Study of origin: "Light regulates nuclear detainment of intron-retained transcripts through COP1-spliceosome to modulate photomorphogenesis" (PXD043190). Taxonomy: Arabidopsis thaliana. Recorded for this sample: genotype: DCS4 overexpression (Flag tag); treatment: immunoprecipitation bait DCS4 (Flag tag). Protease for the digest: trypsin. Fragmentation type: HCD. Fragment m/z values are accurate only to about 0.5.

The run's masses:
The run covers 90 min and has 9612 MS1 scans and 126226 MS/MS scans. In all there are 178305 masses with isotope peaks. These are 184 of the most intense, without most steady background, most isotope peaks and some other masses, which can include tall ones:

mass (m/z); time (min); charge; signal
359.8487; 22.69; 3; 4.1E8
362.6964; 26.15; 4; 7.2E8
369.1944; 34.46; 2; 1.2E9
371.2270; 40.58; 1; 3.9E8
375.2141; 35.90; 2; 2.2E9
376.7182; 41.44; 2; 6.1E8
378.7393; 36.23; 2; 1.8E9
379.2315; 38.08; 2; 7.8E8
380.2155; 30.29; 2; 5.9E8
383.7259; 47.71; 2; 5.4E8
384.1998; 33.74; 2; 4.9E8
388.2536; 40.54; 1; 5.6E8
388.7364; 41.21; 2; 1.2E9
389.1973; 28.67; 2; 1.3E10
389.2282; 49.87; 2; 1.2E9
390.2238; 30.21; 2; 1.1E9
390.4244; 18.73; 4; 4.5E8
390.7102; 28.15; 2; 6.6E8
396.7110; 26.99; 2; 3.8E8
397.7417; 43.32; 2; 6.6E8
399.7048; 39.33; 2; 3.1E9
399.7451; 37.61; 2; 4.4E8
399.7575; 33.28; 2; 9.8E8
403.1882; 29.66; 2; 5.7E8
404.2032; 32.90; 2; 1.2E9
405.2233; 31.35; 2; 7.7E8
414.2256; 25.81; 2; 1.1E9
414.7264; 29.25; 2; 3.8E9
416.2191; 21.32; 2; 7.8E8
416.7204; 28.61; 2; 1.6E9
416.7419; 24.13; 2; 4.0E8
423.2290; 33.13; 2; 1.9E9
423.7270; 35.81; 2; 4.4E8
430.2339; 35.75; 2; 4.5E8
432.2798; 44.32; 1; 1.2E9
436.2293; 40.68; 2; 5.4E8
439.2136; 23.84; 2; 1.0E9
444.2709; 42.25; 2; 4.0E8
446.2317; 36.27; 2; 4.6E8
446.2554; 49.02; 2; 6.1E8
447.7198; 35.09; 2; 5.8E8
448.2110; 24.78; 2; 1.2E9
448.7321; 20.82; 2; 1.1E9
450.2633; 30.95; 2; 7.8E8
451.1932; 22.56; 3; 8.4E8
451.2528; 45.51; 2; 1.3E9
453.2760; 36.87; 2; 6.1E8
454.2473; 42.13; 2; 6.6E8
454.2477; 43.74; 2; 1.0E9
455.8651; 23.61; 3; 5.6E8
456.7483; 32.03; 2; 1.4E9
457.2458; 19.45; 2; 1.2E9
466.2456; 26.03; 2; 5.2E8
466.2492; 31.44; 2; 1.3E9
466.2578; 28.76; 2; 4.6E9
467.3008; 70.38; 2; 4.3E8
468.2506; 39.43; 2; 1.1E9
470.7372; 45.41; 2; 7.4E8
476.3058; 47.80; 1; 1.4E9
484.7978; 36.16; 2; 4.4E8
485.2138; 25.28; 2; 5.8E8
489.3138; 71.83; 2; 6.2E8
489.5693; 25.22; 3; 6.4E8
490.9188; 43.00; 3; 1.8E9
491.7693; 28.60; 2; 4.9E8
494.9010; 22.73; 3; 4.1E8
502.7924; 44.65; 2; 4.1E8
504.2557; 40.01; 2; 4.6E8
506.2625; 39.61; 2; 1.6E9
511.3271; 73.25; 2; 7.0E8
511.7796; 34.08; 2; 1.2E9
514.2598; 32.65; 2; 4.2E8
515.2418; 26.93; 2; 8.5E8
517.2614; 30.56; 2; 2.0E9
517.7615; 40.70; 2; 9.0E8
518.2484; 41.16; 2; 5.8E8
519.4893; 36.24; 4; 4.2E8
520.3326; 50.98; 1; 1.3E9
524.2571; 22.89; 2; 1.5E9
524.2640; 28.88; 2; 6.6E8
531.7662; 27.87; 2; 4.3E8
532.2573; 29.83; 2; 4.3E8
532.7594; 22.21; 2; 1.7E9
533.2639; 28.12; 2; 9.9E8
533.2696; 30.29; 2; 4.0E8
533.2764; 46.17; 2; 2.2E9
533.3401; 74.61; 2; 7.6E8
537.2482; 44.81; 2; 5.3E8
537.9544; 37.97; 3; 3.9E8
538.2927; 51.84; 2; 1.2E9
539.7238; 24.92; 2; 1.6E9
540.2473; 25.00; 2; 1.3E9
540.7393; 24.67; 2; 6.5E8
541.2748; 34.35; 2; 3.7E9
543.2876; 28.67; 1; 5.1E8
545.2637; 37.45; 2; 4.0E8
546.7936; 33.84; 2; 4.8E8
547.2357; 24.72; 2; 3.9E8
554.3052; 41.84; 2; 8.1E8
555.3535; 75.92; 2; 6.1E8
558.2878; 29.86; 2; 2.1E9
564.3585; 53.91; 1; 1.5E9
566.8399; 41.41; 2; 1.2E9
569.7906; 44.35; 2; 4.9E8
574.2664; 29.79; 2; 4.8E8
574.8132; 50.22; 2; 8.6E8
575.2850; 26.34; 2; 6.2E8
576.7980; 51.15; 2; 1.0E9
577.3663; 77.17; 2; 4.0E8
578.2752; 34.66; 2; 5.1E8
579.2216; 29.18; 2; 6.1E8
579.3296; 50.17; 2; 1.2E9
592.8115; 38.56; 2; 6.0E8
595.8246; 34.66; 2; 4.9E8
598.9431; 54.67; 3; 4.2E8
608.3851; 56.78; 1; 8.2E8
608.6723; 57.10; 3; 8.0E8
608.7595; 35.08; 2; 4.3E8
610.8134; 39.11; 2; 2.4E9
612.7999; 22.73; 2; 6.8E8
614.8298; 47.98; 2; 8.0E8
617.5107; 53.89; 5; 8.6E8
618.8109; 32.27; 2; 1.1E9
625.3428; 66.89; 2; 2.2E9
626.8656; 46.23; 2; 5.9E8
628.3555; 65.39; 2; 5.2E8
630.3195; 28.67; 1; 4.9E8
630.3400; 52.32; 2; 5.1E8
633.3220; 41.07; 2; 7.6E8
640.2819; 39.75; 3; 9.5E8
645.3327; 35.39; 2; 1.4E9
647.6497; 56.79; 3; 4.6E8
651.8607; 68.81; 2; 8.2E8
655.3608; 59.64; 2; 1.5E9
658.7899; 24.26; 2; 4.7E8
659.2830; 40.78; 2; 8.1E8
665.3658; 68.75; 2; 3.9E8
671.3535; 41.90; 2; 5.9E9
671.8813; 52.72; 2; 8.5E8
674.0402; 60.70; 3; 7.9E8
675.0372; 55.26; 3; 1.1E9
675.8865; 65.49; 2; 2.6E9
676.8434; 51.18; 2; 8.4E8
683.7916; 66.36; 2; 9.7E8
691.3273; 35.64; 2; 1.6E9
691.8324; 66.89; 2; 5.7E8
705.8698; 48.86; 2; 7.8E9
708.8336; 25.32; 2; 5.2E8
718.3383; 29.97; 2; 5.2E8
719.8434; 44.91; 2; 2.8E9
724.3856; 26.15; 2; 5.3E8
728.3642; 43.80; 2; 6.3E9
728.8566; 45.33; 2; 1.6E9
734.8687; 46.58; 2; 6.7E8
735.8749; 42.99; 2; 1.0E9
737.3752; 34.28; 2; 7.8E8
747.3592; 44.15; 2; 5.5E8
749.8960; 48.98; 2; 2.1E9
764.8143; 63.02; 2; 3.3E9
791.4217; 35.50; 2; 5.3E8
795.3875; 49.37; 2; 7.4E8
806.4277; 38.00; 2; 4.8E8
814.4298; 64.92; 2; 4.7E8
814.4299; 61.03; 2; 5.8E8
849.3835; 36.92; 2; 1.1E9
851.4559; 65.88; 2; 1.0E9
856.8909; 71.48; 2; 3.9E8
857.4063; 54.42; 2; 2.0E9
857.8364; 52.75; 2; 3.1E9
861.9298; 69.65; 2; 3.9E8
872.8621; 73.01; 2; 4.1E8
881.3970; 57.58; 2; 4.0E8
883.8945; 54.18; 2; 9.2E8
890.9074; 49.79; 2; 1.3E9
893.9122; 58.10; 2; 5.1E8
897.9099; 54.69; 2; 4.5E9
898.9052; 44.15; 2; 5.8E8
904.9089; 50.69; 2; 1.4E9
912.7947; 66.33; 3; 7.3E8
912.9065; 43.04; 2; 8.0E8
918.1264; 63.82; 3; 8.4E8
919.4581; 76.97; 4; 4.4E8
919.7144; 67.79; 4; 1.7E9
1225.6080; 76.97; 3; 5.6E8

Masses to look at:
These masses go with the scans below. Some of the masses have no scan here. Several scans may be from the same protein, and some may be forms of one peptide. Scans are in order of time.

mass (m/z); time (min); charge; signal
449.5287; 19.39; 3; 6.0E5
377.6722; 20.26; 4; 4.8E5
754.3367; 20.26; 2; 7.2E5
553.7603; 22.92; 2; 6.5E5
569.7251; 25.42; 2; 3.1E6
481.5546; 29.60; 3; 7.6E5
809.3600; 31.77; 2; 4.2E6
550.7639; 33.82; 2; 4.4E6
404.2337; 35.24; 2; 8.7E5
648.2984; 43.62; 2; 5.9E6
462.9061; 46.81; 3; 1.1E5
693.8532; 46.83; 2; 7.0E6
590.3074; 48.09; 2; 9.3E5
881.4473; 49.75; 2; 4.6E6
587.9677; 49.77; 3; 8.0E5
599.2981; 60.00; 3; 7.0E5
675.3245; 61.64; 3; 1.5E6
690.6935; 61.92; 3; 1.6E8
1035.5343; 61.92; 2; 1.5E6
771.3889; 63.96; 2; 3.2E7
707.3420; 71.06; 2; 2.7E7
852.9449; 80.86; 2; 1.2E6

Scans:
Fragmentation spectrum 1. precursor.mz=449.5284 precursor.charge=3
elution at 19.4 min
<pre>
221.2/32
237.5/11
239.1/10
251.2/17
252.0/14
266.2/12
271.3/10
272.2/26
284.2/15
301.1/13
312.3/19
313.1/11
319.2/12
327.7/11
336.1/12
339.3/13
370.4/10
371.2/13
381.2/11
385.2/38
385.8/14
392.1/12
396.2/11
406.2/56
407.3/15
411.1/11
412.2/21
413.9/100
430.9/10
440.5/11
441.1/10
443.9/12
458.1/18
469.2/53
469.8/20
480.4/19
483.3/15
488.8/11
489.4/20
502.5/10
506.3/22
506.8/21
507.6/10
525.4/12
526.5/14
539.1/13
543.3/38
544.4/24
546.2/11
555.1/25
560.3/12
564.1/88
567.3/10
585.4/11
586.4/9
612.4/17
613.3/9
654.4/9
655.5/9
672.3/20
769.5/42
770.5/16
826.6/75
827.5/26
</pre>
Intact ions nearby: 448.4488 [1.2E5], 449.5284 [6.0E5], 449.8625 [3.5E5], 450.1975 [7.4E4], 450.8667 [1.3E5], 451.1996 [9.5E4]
Best match: GYDGQGPEHSSGR
Confidence: very strong
Interpreted peaks:
b2: 221.2
y3: 319.2
b3: 336.1
y7++: 385.2
y4: 406.2
y4 M+1: 407.3
y8++: 413.9
y5-H2O: 525.4
y5: 543.3
y11++: 564.1
y6: 672.3
y7: 769.5
y7 M+1: 770.5
y8: 826.6
y8 M+1: 827.5

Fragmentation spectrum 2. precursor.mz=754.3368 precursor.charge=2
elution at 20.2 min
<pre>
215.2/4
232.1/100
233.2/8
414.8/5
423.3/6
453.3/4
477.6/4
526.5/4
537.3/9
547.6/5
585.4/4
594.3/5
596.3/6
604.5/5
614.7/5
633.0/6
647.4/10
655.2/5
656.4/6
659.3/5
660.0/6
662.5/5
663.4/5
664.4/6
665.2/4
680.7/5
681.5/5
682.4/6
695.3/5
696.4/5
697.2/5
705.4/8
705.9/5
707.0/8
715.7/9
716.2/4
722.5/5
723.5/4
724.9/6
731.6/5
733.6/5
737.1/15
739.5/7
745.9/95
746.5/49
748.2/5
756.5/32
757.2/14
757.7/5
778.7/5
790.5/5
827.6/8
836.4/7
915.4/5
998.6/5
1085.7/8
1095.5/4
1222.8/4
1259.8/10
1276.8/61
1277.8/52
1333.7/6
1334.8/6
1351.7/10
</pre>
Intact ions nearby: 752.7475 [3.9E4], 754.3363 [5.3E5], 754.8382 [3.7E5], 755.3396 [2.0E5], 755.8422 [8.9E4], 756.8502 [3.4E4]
Best match: REHGNSPGYYDGR
Confidence: very strong
Interpreted peaks:
y2-NH3: 215.2
y2: 232.1
b3: 423.3
b5: 594.3
y5-NH3: 656.4
b6-NH3: 664.4
b6: 681.5
y7: 827.6
b9: 998.6
y10: 1085.7
y11: 1222.8
b11-NH3: 1259.8
b11: 1276.8
b11 M+1: 1277.8
y12-NH3: 1334.8
y12: 1351.7

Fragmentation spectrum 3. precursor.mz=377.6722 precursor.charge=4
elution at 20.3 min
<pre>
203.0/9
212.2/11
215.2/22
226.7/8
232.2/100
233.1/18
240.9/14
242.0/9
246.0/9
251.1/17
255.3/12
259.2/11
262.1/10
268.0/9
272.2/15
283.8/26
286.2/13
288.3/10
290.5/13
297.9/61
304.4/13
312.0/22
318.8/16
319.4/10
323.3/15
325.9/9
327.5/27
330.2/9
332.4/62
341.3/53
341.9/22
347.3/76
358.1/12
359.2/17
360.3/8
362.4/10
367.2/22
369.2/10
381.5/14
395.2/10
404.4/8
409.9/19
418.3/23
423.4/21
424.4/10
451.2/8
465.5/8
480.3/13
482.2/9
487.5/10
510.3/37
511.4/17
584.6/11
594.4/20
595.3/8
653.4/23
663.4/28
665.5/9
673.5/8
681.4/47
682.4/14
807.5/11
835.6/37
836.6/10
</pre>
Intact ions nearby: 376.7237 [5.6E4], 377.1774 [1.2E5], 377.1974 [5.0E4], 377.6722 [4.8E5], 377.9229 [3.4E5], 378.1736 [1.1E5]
The same neutral mass as scan 2, at another charge and at about the same time. Shared peaks include scan 2's b3, b5, b6 and y2.
Best match: REHGNSPGYYDGR
Confidence: very strong
Interpreted peaks:
b3++: 212.2
y2-NH3: 215.2
y2: 232.2
b4++: 240.9
b2: 286.2
b5++: 297.9
y3-NH3: 330.2
b6-H2O++: 332.4
b6++: 341.3
y3: 347.3
b8++: 418.3
b3: 423.4
b4: 480.3
y4: 510.3
y4 M+1: 511.4
b5: 594.4
b5 M+1: 595.3
b6-H2O: 663.4
y5: 673.5
b6: 681.4
b6 M+1: 682.4
b8: 835.6
b8 M+1: 836.6

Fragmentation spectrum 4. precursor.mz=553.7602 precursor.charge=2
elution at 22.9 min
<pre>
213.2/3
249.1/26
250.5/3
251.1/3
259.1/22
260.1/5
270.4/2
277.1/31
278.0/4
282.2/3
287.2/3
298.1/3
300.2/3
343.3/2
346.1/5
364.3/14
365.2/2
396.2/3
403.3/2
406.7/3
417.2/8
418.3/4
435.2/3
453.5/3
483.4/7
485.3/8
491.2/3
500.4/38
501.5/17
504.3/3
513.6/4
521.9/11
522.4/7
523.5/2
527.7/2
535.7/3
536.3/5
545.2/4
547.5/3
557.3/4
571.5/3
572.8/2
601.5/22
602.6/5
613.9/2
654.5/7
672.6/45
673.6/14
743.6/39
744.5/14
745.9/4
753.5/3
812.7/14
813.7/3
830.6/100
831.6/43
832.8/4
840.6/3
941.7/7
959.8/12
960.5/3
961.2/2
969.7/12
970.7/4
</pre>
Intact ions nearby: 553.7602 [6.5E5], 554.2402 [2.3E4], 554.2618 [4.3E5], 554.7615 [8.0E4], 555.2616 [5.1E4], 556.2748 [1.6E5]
Best match: M[Oxidation]ESAATPVER
Confidence: very strong
Interpreted peaks:
a2: 249.1
b2: 277.1
b3: 364.3
b3 M+1: 365.2
b4: 435.2
y4: 500.4
y4 M+1: 501.5
y5: 601.5
y5 M+1: 602.6
y6-H2O: 654.5
y6: 672.6
y6 M+1: 673.6
y7: 743.6
y7 M+1: 744.5
y8: 830.6
y8 M+1: 831.6
y9-H2O: 941.7
y9: 959.8

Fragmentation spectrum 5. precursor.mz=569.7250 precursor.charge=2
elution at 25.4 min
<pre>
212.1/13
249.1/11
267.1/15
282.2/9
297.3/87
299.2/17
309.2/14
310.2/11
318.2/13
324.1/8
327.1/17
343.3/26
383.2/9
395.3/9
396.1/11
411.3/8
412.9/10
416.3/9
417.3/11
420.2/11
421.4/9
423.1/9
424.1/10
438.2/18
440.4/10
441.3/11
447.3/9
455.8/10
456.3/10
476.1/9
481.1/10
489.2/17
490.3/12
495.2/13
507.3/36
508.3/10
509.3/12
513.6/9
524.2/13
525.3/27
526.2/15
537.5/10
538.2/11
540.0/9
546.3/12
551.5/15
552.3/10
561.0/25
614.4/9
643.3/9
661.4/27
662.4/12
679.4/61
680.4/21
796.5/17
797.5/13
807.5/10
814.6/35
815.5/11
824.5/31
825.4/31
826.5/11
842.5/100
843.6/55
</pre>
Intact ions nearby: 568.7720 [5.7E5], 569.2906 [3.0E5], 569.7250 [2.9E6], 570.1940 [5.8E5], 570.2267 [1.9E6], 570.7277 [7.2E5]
Best match: EHGNSPGYYD
Confidence: very strong
Interpreted peaks:
b2: 267.1
y2: 297.3
b3: 324.1
b4-H2O: 420.2
b4: 438.2
b5-H2O: 507.3
b5-H2O M+1: 508.3
b5: 525.3
parent-H2O++: 561.0
y5: 614.4
b7-H2O: 661.4
b7-H2O M+1: 662.4
b7: 679.4
b7 M+1: 680.4
b8-NH3: 825.4
b8-NH3 M+1: 826.5
b8: 842.5
b8 M+1: 843.6

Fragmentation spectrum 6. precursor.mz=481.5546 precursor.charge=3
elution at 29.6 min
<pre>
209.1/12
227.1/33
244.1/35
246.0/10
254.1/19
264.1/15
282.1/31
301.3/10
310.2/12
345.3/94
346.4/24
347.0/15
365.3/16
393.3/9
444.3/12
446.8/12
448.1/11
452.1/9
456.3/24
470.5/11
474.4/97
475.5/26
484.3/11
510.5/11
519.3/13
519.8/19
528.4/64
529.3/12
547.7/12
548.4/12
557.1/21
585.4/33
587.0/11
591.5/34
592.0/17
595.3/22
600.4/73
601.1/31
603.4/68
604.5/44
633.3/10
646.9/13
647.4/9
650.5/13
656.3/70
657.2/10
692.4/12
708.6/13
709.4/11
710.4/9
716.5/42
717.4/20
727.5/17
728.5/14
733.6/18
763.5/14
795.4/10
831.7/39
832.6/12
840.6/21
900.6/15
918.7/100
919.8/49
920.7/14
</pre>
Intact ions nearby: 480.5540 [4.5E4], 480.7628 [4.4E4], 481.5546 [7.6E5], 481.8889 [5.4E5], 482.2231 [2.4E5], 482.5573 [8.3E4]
Best match: DQSGHSDLEEGIR
Confidence: very strong
Interpreted peaks:
b2: 244.1
y3: 345.3
y4: 474.4
y4 M+1: 475.5
y9++: 528.4
y10++: 557.1
y11++: 600.4
y5: 603.4
y6: 716.5
y6 M+1: 717.4
b7: 727.5
y7: 831.7
y7 M+1: 832.6
b8: 840.6
y8: 918.7
y8 M+1: 919.8

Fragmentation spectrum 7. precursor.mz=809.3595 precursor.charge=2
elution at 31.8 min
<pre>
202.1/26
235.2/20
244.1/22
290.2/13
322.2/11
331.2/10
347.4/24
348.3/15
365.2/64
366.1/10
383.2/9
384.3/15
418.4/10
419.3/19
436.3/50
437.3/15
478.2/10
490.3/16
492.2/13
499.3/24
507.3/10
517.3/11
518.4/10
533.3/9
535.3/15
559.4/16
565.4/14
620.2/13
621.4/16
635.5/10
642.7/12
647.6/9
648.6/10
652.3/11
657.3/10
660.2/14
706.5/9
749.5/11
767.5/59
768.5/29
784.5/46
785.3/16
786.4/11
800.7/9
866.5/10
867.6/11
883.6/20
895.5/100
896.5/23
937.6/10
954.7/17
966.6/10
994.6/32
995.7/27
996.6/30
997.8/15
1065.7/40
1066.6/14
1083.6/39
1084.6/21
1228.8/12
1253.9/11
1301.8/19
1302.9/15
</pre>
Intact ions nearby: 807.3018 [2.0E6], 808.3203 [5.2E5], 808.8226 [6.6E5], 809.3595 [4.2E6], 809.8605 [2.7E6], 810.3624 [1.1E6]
Best match: NSYAVPHNESSDQVA
Confidence: strong
Interpreted peaks:
b2: 202.1
b3-H2O: 347.4
b3: 365.2
b3 M+1: 366.1
b4-H2O: 418.4
b4-NH3: 419.3
b4: 436.3
b4 M+1: 437.3
a5: 507.3
b5-H2O: 517.3
b5: 535.3
parent-H2O++: 800.7
b8-NH3: 866.5
b8: 883.6
b9-H2O: 994.6
y10: 1083.6
y10 M+1: 1084.6
y12: 1253.9
b12: 1301.8
b12 M+1: 1302.9

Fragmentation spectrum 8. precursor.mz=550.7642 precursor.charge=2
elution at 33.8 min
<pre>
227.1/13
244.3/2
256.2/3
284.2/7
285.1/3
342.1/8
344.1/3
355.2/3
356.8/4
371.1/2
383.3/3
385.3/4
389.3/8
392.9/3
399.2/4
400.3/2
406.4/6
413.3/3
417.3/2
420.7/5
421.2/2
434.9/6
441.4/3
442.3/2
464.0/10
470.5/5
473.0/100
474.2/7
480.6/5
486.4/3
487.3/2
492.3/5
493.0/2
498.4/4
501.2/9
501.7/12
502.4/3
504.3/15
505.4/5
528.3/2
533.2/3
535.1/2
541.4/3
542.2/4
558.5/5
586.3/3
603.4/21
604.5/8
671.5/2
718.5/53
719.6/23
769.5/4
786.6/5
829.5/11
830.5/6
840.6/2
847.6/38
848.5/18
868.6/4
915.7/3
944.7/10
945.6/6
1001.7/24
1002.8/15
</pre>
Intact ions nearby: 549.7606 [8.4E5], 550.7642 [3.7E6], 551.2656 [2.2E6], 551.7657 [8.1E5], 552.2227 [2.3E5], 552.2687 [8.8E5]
Best match: VGPEDVDRVD
Confidence: very strong
Interpreted peaks:
b4: 383.3
y3: 389.3
y8-H2O++: 464.0
y8++: 473.0
y4-H2O: 486.4
b5: 498.4
y9++: 501.7
y4: 504.3
y4 M+1: 505.4
y5: 603.4
y5 M+1: 604.5
y6: 718.5
y6 M+1: 719.6
y7-H2O: 829.5
y7: 847.6
y7 M+1: 848.5
b8: 868.6
y8: 944.7
y8 M+1: 945.6
y9: 1001.7
y9 M+1: 1002.8

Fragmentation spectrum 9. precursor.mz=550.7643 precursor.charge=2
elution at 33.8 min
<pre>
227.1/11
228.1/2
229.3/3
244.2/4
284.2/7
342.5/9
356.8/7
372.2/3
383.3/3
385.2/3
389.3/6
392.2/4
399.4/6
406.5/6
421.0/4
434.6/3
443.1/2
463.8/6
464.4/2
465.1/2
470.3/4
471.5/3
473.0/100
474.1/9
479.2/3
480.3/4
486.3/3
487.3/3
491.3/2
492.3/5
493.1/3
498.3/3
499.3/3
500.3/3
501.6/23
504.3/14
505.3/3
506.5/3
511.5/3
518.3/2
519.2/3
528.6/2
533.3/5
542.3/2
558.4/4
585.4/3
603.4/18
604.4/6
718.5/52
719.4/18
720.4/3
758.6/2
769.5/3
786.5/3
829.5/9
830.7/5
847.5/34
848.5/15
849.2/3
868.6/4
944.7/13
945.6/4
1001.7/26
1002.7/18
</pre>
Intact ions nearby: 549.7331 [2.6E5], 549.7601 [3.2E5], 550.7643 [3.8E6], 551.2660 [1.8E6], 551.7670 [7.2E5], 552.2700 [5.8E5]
Same precursor as scan 8 and at about the same time. The peaks in common include scan 8's y4, y5, y6, y7, y8, y8++, y9 and y9++.
Best match: VGPEDVDRVD
Confidence: very strong
Interpreted peaks:
b4: 383.3
y3: 389.3
a5: 470.3
y8++: 473.0
b5-H2O: 480.3
y4-H2O: 486.3
y4-NH3: 487.3
b5: 498.3
y9++: 501.6
y4: 504.3
y4 M+1: 505.3
y5-H2O: 585.4
y5: 603.4
y5 M+1: 604.4
y6: 718.5
y6 M+1: 719.4
y7-H2O: 829.5
y7-H2O M+1: 830.7
y7: 847.5
y7 M+1: 848.5
b8: 868.6
y8: 944.7
y8 M+1: 945.6
y9: 1001.7
y9 M+1: 1002.7

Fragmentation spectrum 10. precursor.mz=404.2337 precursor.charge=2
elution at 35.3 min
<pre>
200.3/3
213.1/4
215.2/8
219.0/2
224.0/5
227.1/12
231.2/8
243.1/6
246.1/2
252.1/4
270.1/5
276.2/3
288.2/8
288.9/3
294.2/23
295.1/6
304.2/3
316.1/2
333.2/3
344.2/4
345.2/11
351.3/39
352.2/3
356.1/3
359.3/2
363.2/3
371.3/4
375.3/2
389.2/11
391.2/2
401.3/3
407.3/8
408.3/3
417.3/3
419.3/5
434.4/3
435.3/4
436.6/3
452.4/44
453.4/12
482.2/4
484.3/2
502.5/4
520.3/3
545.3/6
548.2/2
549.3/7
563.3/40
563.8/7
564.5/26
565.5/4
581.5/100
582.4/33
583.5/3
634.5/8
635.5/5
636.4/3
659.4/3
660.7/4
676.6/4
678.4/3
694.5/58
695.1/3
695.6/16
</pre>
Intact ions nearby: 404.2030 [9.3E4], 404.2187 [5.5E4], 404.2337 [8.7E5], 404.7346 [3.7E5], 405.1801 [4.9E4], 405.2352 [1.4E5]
Best match: LIETGFK
Confidence: strong
Interpreted peaks:
b2: 227.1
y2: 294.2
y3: 351.3
y3 M+1: 352.2
y4: 452.4
y4 M+1: 453.4
y5: 581.5
y5 M+1: 582.4
y6: 694.5

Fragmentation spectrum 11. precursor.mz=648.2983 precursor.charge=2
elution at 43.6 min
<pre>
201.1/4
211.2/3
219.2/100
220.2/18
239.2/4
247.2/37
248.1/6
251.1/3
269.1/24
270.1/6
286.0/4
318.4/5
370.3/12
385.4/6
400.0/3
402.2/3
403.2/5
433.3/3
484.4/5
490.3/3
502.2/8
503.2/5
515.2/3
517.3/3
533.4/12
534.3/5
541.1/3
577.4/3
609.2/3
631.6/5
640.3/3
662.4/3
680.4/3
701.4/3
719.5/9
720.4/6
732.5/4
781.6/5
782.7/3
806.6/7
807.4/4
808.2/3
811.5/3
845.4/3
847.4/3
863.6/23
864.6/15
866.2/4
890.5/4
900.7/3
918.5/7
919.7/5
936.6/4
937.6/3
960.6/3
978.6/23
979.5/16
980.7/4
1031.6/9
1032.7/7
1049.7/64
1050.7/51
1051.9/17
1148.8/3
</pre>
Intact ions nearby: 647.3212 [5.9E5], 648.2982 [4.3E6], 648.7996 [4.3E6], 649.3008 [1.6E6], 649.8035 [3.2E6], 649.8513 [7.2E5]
Best match: FVADGSGEYTHL
Confidence: very strong
Interpreted peaks:
a2: 219.2
b2: 247.2
y2: 269.1
b3: 318.4
y3: 370.3
b4: 433.3
b5: 490.3
y4: 533.4
y4 M+1: 534.3
b6: 577.4
y5: 662.4
y6-H2O: 701.4
y6: 719.5
y7: 806.6
y7 M+1: 807.4
y8-H2O: 845.4
y8: 863.6
y8 M+1: 864.6
y9-H2O: 960.6
y9: 978.6
y9 M+1: 979.5
y10-H2O: 1031.6
y10-H2O M+1: 1032.7
y10: 1049.7
y10 M+1: 1050.7

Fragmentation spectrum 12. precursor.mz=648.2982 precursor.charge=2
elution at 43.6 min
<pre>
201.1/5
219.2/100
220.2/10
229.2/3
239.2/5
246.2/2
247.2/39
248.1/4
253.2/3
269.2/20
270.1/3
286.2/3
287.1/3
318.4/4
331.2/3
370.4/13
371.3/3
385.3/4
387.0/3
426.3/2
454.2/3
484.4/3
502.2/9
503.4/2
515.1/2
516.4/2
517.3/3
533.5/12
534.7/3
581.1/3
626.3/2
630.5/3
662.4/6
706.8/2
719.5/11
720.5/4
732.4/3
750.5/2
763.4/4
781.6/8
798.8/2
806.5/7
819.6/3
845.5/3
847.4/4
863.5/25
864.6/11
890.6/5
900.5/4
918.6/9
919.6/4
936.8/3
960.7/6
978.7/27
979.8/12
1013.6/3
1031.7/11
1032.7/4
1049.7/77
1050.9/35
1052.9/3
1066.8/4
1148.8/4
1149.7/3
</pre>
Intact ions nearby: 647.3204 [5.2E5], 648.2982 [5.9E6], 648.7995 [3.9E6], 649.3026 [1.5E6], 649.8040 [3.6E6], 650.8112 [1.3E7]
Same precursor as scan 11 and at about the same time. Shared peaks include scan 11's y3, y4, y5, y6, y7, y8, y9 and y10.
Best match: FVADGSGEYTHL
Confidence: very strong
Interpreted peaks:
a2: 219.2
b2-H2O: 229.2
b2: 247.2
y2: 269.2
b3: 318.4
y3: 370.4
y3 M+1: 371.3
y4: 533.5
y5: 662.4
y6: 719.5
y6 M+1: 720.5
b8: 763.4
y7: 806.5
y8-H2O: 845.5
y8: 863.5
y8 M+1: 864.6
y9: 978.7
y9 M+1: 979.8
y10: 1049.7
y10 M+1: 1050.9

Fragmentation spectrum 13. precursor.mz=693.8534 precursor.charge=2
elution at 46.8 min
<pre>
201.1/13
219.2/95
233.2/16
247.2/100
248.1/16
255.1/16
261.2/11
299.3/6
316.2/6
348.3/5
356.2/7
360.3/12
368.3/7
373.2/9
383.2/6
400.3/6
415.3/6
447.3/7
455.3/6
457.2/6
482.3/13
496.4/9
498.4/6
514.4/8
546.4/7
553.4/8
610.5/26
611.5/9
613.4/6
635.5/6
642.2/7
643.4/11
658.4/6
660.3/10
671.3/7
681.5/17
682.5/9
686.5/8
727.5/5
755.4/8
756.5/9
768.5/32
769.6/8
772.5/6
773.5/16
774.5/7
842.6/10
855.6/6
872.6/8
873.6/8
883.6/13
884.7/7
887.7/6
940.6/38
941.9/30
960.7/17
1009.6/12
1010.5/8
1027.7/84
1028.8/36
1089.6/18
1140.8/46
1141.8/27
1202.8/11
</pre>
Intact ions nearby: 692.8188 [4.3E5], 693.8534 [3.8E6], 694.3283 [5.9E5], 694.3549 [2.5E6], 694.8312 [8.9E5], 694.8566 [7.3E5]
Best match: VFLSGDSAGANIVH
Confidence: very strong
Interpreted peaks:
a2: 219.2
b2: 247.2
y2: 255.1
b3: 360.3
y3: 368.3
b4: 447.3
y4: 482.3
y11++: 514.4
y5: 553.4
y6: 610.5
y6 M+1: 611.5
y7: 681.5
y7 M+1: 682.5
y8: 768.5
y8 M+1: 769.6
y9: 883.6
y9 M+1: 884.7
b10-H2O: 887.7
y10: 940.6
y11-H2O: 1009.6
y11: 1027.7
y11 M+1: 1028.8
y12: 1140.8
y12 M+1: 1141.8

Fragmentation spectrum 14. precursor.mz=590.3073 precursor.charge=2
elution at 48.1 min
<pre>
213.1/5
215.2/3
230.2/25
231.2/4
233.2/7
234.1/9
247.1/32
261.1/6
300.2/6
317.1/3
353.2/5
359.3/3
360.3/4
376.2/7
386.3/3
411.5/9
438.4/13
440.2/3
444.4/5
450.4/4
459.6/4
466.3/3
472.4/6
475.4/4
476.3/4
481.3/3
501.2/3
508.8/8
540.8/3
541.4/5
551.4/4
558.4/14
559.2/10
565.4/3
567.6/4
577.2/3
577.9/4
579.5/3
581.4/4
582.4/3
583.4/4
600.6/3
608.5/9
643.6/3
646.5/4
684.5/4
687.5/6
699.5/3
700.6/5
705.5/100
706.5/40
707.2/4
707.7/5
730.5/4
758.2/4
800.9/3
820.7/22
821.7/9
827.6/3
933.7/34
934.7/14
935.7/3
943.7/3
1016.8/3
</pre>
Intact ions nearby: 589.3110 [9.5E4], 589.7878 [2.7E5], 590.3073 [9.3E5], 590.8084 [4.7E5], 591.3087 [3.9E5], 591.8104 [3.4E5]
Best match: VM[Oxidation]IDPGIGFSK
Confidence: very strong
Interpreted peaks:
b2-NH3: 230.2
y2: 234.1
b2: 247.1
b3: 360.3
y4: 438.4
b4: 475.4
y5: 551.4
y6: 608.5
y7-H2O: 687.5
y7: 705.5
y7 M+1: 706.5
y8: 820.7
y8 M+1: 821.7
y9: 933.7
y9 M+1: 934.7

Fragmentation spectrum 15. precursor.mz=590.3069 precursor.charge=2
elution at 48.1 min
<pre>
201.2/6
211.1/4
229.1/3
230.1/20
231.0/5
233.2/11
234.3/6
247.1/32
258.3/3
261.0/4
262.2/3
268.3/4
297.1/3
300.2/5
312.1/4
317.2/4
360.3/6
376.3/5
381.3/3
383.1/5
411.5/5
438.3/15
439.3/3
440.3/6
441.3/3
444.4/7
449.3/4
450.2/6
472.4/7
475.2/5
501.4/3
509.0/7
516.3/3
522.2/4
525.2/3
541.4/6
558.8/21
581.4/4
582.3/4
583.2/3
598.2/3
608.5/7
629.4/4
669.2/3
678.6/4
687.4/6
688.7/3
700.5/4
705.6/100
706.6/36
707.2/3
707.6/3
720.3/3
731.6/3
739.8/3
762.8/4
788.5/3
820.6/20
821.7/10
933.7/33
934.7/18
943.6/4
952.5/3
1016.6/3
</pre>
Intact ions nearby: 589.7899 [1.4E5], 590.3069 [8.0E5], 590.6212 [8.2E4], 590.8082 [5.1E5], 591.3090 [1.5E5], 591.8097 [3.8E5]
The same precursor as scan 14 and at about the same time. Shared peaks include that scan's b2, b3, b4, y4, y6, y7, y8 and y9.
Best match: VM[Oxidation]IDPGIGFSK
Confidence: very strong
Interpreted peaks:
b2-NH3: 230.1
b2: 247.1
b3: 360.3
y3: 381.3
y4: 438.3
y4 M+1: 439.3
b4: 475.2
y6: 608.5
b6: 629.4
y7-H2O: 687.4
y7: 705.6
y7 M+1: 706.6
y8: 820.6
y8 M+1: 821.7
y9: 933.7
y9 M+1: 934.7

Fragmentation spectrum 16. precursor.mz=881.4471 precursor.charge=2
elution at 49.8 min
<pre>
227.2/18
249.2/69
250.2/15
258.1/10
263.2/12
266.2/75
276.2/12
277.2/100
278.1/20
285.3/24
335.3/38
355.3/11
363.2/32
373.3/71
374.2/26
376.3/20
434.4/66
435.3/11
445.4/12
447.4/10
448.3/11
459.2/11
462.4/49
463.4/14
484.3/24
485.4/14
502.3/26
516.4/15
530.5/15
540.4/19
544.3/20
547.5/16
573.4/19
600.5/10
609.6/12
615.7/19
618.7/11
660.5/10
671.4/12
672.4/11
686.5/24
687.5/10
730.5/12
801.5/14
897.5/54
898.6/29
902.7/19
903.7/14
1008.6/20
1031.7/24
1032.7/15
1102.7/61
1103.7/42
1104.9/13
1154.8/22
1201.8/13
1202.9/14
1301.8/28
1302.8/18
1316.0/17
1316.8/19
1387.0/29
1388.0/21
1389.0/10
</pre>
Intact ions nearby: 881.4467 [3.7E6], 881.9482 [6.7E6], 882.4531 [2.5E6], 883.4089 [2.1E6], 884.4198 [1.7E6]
Best match: IYVANVAETDLAEPEK
Confidence: very strong
Interpreted peaks:
a2: 249.2
y2: 276.2
b2: 277.2
y3-H2O: 355.3
y3: 373.3
b3: 376.3
b4: 447.4
y4: 502.3
y9++: 516.4
b5-NH3: 544.3
y5: 573.4
b6: 660.5
y6: 686.5
y6 M+1: 687.5
y7: 801.5
y8: 902.7
y8 M+1: 903.7
y9: 1031.7
y9 M+1: 1032.7
y10: 1102.7
y10 M+1: 1103.7
y11: 1201.8

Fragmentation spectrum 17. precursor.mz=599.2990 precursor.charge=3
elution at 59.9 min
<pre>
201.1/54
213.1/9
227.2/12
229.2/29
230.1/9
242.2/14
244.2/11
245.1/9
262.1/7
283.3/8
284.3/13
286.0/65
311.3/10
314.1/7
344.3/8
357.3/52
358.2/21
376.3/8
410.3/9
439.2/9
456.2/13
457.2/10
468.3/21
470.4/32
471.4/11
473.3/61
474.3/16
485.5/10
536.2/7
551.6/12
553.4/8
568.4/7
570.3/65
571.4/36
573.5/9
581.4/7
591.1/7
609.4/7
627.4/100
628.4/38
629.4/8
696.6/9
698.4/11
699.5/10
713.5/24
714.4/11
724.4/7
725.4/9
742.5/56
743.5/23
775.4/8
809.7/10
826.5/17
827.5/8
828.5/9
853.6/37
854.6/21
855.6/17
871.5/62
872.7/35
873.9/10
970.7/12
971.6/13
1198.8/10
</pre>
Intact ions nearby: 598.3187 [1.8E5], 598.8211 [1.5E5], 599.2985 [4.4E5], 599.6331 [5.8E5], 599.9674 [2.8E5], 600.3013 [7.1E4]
Best match: DLQLQDLVEDGPPNSR
Confidence: very strong
Interpreted peaks:
a2: 201.1
b2: 229.2
y2-H2O: 244.2
y2: 262.1
y5++: 286.0
b3: 357.3
y3: 376.3
b4: 470.4
b4 M+1: 471.4
y4: 473.3
y4 M+1: 474.3
y5-NH3: 553.4
y5: 570.3
b5-NH3: 581.4
y6-H2O: 609.4
y6: 627.4
y6 M+1: 628.4
b6: 713.5
b6 M+1: 714.4
y7-H2O: 724.4
y7-NH3: 725.4
y7: 742.5
y7 M+1: 743.5
y14-H2O++: 775.4
b7: 826.5
b7 M+1: 827.5
y8: 871.5
y8 M+1: 872.7
y11: 1198.8

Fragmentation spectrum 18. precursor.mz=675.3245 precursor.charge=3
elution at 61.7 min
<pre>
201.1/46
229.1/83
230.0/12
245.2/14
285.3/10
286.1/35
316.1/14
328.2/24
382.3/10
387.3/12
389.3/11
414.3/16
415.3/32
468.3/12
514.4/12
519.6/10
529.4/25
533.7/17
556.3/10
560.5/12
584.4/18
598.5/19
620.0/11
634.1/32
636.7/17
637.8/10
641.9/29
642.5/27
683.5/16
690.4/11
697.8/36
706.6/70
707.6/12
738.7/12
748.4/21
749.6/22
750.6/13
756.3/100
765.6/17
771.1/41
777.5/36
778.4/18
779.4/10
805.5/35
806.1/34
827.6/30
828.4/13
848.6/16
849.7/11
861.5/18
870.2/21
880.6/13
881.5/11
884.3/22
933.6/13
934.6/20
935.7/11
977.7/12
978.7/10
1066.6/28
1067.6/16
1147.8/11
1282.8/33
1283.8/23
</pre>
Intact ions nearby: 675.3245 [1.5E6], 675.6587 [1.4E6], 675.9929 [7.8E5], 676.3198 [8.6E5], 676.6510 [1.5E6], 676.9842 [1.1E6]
Best match: GEVEVVESEGEDHVFHLL
Confidence: very strong
Interpreted peaks:
y2: 245.2
b3: 286.1
y3: 382.3
a4: 387.3
b4: 415.3
b5: 514.4
y4: 529.4
y10++: 598.5
y11++: 641.9
y12++: 706.6
b14++: 748.4
y13++: 756.3
y6: 765.6
y14++: 805.5
y15++: 870.2
y7: 880.6
y9: 1066.6
y9 M+1: 1067.6
y11: 1282.8
y11 M+1: 1283.8

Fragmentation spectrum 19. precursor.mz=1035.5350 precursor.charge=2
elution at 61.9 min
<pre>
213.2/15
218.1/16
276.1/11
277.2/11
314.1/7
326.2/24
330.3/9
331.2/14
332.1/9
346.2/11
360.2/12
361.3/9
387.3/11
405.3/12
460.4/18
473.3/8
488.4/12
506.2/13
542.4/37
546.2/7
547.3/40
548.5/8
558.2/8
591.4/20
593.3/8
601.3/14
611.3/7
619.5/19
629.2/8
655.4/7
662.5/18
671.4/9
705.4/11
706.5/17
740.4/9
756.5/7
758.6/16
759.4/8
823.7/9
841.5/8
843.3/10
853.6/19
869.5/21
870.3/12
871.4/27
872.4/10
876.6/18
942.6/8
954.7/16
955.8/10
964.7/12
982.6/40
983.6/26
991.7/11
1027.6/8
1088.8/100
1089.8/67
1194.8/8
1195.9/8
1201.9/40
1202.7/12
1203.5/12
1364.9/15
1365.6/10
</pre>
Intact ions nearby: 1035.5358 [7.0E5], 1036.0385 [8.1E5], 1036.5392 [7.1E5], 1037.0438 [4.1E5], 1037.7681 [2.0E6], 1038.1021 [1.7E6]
Best match: KFETLSYLPDLTDSELAK
Confidence: very strong
Interpreted peaks:
y2: 218.1
b2: 276.1
y3-NH3: 314.1
y3: 331.2
b3-H2O: 387.3
b3: 405.3
y4: 460.4
b4-H2O: 488.4
b4: 506.2
y5: 547.3
y5 M+1: 548.5
a5: 591.4
b5-H2O or y11++: 601.3
b5: 619.5
y6: 662.5
b6: 706.5
a7: 841.5
b7: 869.5
b7 M+1: 870.3
y8: 876.6
a8: 954.7
b8-H2O: 964.7
b8: 982.6
b8 M+1: 983.6
y9: 991.7
y10: 1088.8
y10 M+1: 1089.8
b10: 1194.8
y11: 1201.9
y11 M+1: 1202.7
y12: 1364.9

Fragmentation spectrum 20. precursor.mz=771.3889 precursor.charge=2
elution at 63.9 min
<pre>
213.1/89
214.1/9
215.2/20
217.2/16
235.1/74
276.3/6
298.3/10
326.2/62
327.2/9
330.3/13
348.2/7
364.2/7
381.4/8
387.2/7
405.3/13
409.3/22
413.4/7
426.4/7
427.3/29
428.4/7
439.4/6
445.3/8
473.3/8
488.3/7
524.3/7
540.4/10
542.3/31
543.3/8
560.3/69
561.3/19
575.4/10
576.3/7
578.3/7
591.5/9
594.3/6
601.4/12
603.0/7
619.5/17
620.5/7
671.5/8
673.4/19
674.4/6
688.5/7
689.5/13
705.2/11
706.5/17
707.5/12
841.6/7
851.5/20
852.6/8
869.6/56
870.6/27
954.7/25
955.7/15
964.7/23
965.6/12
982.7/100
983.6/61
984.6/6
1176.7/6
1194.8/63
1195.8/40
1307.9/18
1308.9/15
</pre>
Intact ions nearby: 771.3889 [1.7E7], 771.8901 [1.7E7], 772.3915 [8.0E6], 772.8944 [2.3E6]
Compared with scan 19, the neutral mass is about 528.29 Da lighter. Shared peaks include that scan's b2, b3, b5, b6, b7, b8 and b10. Shifted by that mass: scan 19's y8 to 348.2 (y3 here), y10 to 560.3 (y5 here), y11 to 673.4 (y6 here).
Best match: KFETLSYLPDLTD
Confidence: very strong
Interpreted peaks:
y2-H2O: 217.2
y2: 235.1
b2: 276.3
y3-H2O: 330.3
y3: 348.2
b3-H2O: 387.2
b3: 405.3
y4-H2O: 445.3
b4-H2O: 488.3
b9++: 540.4
y5: 560.3
y5 M+1: 561.3
a5: 591.5
b5-H2O: 601.4
b5: 619.5
b5 M+1: 620.5
y6: 673.4
y6 M+1: 674.4
b6-H2O: 688.5
b6-NH3: 689.5
b12++: 705.2
b6: 706.5
a7: 841.6
b7-H2O: 851.5
b7: 869.6
b7 M+1: 870.6
a8: 954.7
b8-H2O: 964.7
b8-H2O M+1: 965.6
b8: 982.7
b8 M+1: 983.6
b10-H2O: 1176.7
b10: 1194.8
b10 M+1: 1195.8
b11: 1307.9
b11 M+1: 1308.9

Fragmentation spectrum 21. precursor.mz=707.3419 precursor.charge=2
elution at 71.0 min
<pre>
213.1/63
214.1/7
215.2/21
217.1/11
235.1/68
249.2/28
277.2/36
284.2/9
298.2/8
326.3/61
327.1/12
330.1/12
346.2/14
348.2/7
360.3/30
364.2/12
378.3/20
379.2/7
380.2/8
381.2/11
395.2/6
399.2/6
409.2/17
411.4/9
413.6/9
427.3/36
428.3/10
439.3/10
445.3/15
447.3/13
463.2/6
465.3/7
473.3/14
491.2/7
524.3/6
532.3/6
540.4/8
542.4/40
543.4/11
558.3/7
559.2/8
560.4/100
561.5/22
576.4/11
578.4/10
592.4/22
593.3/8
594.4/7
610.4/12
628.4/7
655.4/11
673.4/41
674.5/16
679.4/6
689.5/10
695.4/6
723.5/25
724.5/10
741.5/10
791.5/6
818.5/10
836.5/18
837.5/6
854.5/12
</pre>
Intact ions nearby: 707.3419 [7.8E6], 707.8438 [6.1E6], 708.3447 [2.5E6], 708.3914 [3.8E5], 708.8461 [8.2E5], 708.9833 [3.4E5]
Compared with scan 20, the neutral mass is about 128.09 Da lighter. Recurring here: that scan's y2, y3 and y6. Moved by the same mass: scan 20's b3 to 277.2 (b2 here), b5 to 491.2 (b4 here), b6 to 578.4 (b5 here), b7 to 741.5 (b6 here), b8 to 854.5 (b7 here).
Best match: FETLSYLPDLTD
Confidence: very strong
Interpreted peaks:
y2-H2O: 217.1
y2: 235.1
a2: 249.2
b2: 277.2
y3: 348.2
b3-H2O: 360.3
b3: 378.3
b3 M+1: 379.2
y4-H2O: 445.3
y4: 463.2
b4-H2O: 473.3
b4: 491.2
y5 or b5-H2O: 560.4
b5: 578.4
y6-H2O: 655.4
y6: 673.4
y6 M+1: 674.5
b6-H2O: 723.5
b6-H2O M+1: 724.5
b6: 741.5
y7: 836.5
b7: 854.5

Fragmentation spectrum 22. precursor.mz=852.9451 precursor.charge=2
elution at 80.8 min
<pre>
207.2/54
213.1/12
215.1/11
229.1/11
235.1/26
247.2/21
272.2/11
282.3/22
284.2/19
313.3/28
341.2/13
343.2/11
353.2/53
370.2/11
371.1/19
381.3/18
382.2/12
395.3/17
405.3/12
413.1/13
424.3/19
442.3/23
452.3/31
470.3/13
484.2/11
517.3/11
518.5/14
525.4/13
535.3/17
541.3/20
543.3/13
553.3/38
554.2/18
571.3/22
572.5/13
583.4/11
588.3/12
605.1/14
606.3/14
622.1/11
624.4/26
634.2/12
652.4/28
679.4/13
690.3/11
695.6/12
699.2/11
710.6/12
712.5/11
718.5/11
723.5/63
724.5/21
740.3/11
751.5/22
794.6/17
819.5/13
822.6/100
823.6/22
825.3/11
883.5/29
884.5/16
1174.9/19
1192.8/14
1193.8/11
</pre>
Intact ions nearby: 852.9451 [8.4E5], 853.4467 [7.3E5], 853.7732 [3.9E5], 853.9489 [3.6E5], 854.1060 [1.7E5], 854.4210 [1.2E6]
Best match: APIAVGDVVPDGTISFF
Confidence: very strong
Interpreted peaks:
b3: 282.3
y2: 313.3
b4: 353.2
a5: 424.3
b5: 452.3
b7: 624.4
b8: 723.5
b8 M+1: 724.5
a9: 794.6
b9: 822.6
b9 M+1: 823.6
y8: 883.5
y8 M+1: 884.5
b13: 1192.8
b13 M+1: 1193.8

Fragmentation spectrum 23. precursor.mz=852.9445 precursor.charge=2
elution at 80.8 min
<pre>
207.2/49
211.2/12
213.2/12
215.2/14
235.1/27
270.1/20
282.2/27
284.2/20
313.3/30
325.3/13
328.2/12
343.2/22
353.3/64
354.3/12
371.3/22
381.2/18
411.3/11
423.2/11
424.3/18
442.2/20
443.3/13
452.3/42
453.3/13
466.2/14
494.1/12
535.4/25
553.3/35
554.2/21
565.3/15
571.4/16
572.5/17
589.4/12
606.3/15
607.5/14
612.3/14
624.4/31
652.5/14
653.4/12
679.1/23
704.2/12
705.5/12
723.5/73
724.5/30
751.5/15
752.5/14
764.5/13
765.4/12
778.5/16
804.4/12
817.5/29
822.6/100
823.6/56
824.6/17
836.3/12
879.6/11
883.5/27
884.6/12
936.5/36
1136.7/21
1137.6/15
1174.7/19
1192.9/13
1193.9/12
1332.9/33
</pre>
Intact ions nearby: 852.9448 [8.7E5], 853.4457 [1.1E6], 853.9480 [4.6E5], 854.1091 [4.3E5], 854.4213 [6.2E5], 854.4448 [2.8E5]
Same precursor as scan 22 and at about the same time. Recurring here: that scan's b4, b5, b7, b8, b9, b13, y2 and y8.
Best match: APIAVGDVVPDGTISFF
Confidence: very strong
Interpreted peaks:
b3: 282.2
y2: 313.3
a4: 325.3
b4: 353.3
b4 M+1: 354.3
a5: 424.3
b5: 452.3
b5 M+1: 453.3
b7-H2O: 606.3
b7: 624.4
b8-H2O: 705.5
b8: 723.5
b8 M+1: 724.5
b9: 822.6
b9 M+1: 823.6
y8: 883.5
y8 M+1: 884.6
b13-H2O: 1174.7
b13: 1192.9
b13 M+1: 1193.9

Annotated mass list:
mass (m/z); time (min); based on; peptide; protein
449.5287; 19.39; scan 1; GYDGQGPEHSSGR; 2-oxoglutarate dehydrogenase, mitochondrial (A0A7G2FPY4)
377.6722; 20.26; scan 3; REHGNSPGYYDGR; RBCS-1A
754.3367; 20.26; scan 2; REHGNSPGYYDGR; RBCS-1A
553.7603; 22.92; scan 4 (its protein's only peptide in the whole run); M[Oxidation]ESAATPVER; AGD5 (rests on one peptide)
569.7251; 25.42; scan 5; EHGNSPGYYD; RBCS-1A
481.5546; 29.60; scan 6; DQSGHSDLEEGIR; 2-oxoglutarate dehydrogenase, mitochondrial (A0A7G2FPY4)
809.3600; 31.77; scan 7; NSYAVPHNESSDQVA; TIF3F1
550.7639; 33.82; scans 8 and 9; VGPEDVDRVD; ALATS
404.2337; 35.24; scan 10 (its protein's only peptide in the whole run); LIETGFK; HAD superfamily, subfamily IIIB acid phosphatase (Q9ZVI2) (rests on one peptide)
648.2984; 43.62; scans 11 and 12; FVADGSGEYTHL; PRXIIB (or a close relative)
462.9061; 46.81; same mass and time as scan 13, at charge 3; VFLSGDSAGANIVH; CXE12
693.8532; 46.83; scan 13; VFLSGDSAGANIVH; CXE12
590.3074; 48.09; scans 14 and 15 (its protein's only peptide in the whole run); VM[Oxidation]IDPGIGFSK; MitHPPK/DHPS (rests on one peptide)
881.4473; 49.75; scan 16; IYVANVAETDLAEPEK; ENGD-2
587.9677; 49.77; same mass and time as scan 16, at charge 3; IYVANVAETDLAEPEK; ENGD-2
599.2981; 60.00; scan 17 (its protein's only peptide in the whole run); DLQLQDLVEDGPPNSR; At3g19800 (rests on one peptide)
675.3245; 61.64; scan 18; GEVEVVESEGEDHVFHLL; CXE12
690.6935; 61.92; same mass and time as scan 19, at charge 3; KFETLSYLPDLTDSELAK; RBCS-1A
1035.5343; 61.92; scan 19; KFETLSYLPDLTDSELAK; RBCS-1A
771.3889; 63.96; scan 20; KFETLSYLPDLTD; RBCS-1A (or a close relative)
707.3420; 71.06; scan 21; FETLSYLPDLTD; RBCS-1A (or a close relative)
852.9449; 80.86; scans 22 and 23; APIAVGDVVPDGTISFF; PRXIIB

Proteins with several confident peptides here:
- Scans 1 and 6: 2 peptides of 2-oxoglutarate dehydrogenase, mitochondrial (AT9943_LOCUS23167, A0A7G2FPY4). These scans cover residues 771-783 and 884-896 of its 1497 residues.
- Scans 2, 3, 5, 19, 20 and 21: 5 peptides of Ribulose bisphosphate carboxylase small subunit 1A, chloroplastic (RBCS-1A, P10795). These scans cover residues 66-83 and 108-120 of its 180 residues. 2 of the peptides could also come from a close relative.
- Scans 11, 12, 22 and 23: 2 peptides of Peroxiredoxin-2B (PRXIIB, Q9XEX2). These scans cover residues 2-18 and 100-111 of its 162 residues. 1 of the peptides could also come from a close relative.
- Scans 13 and 18: 2 peptides of Probable carboxylesterase 12 (CXE12, Q9SMN0). These scans cover residues 156-169 and 285-302 of its 324 residues.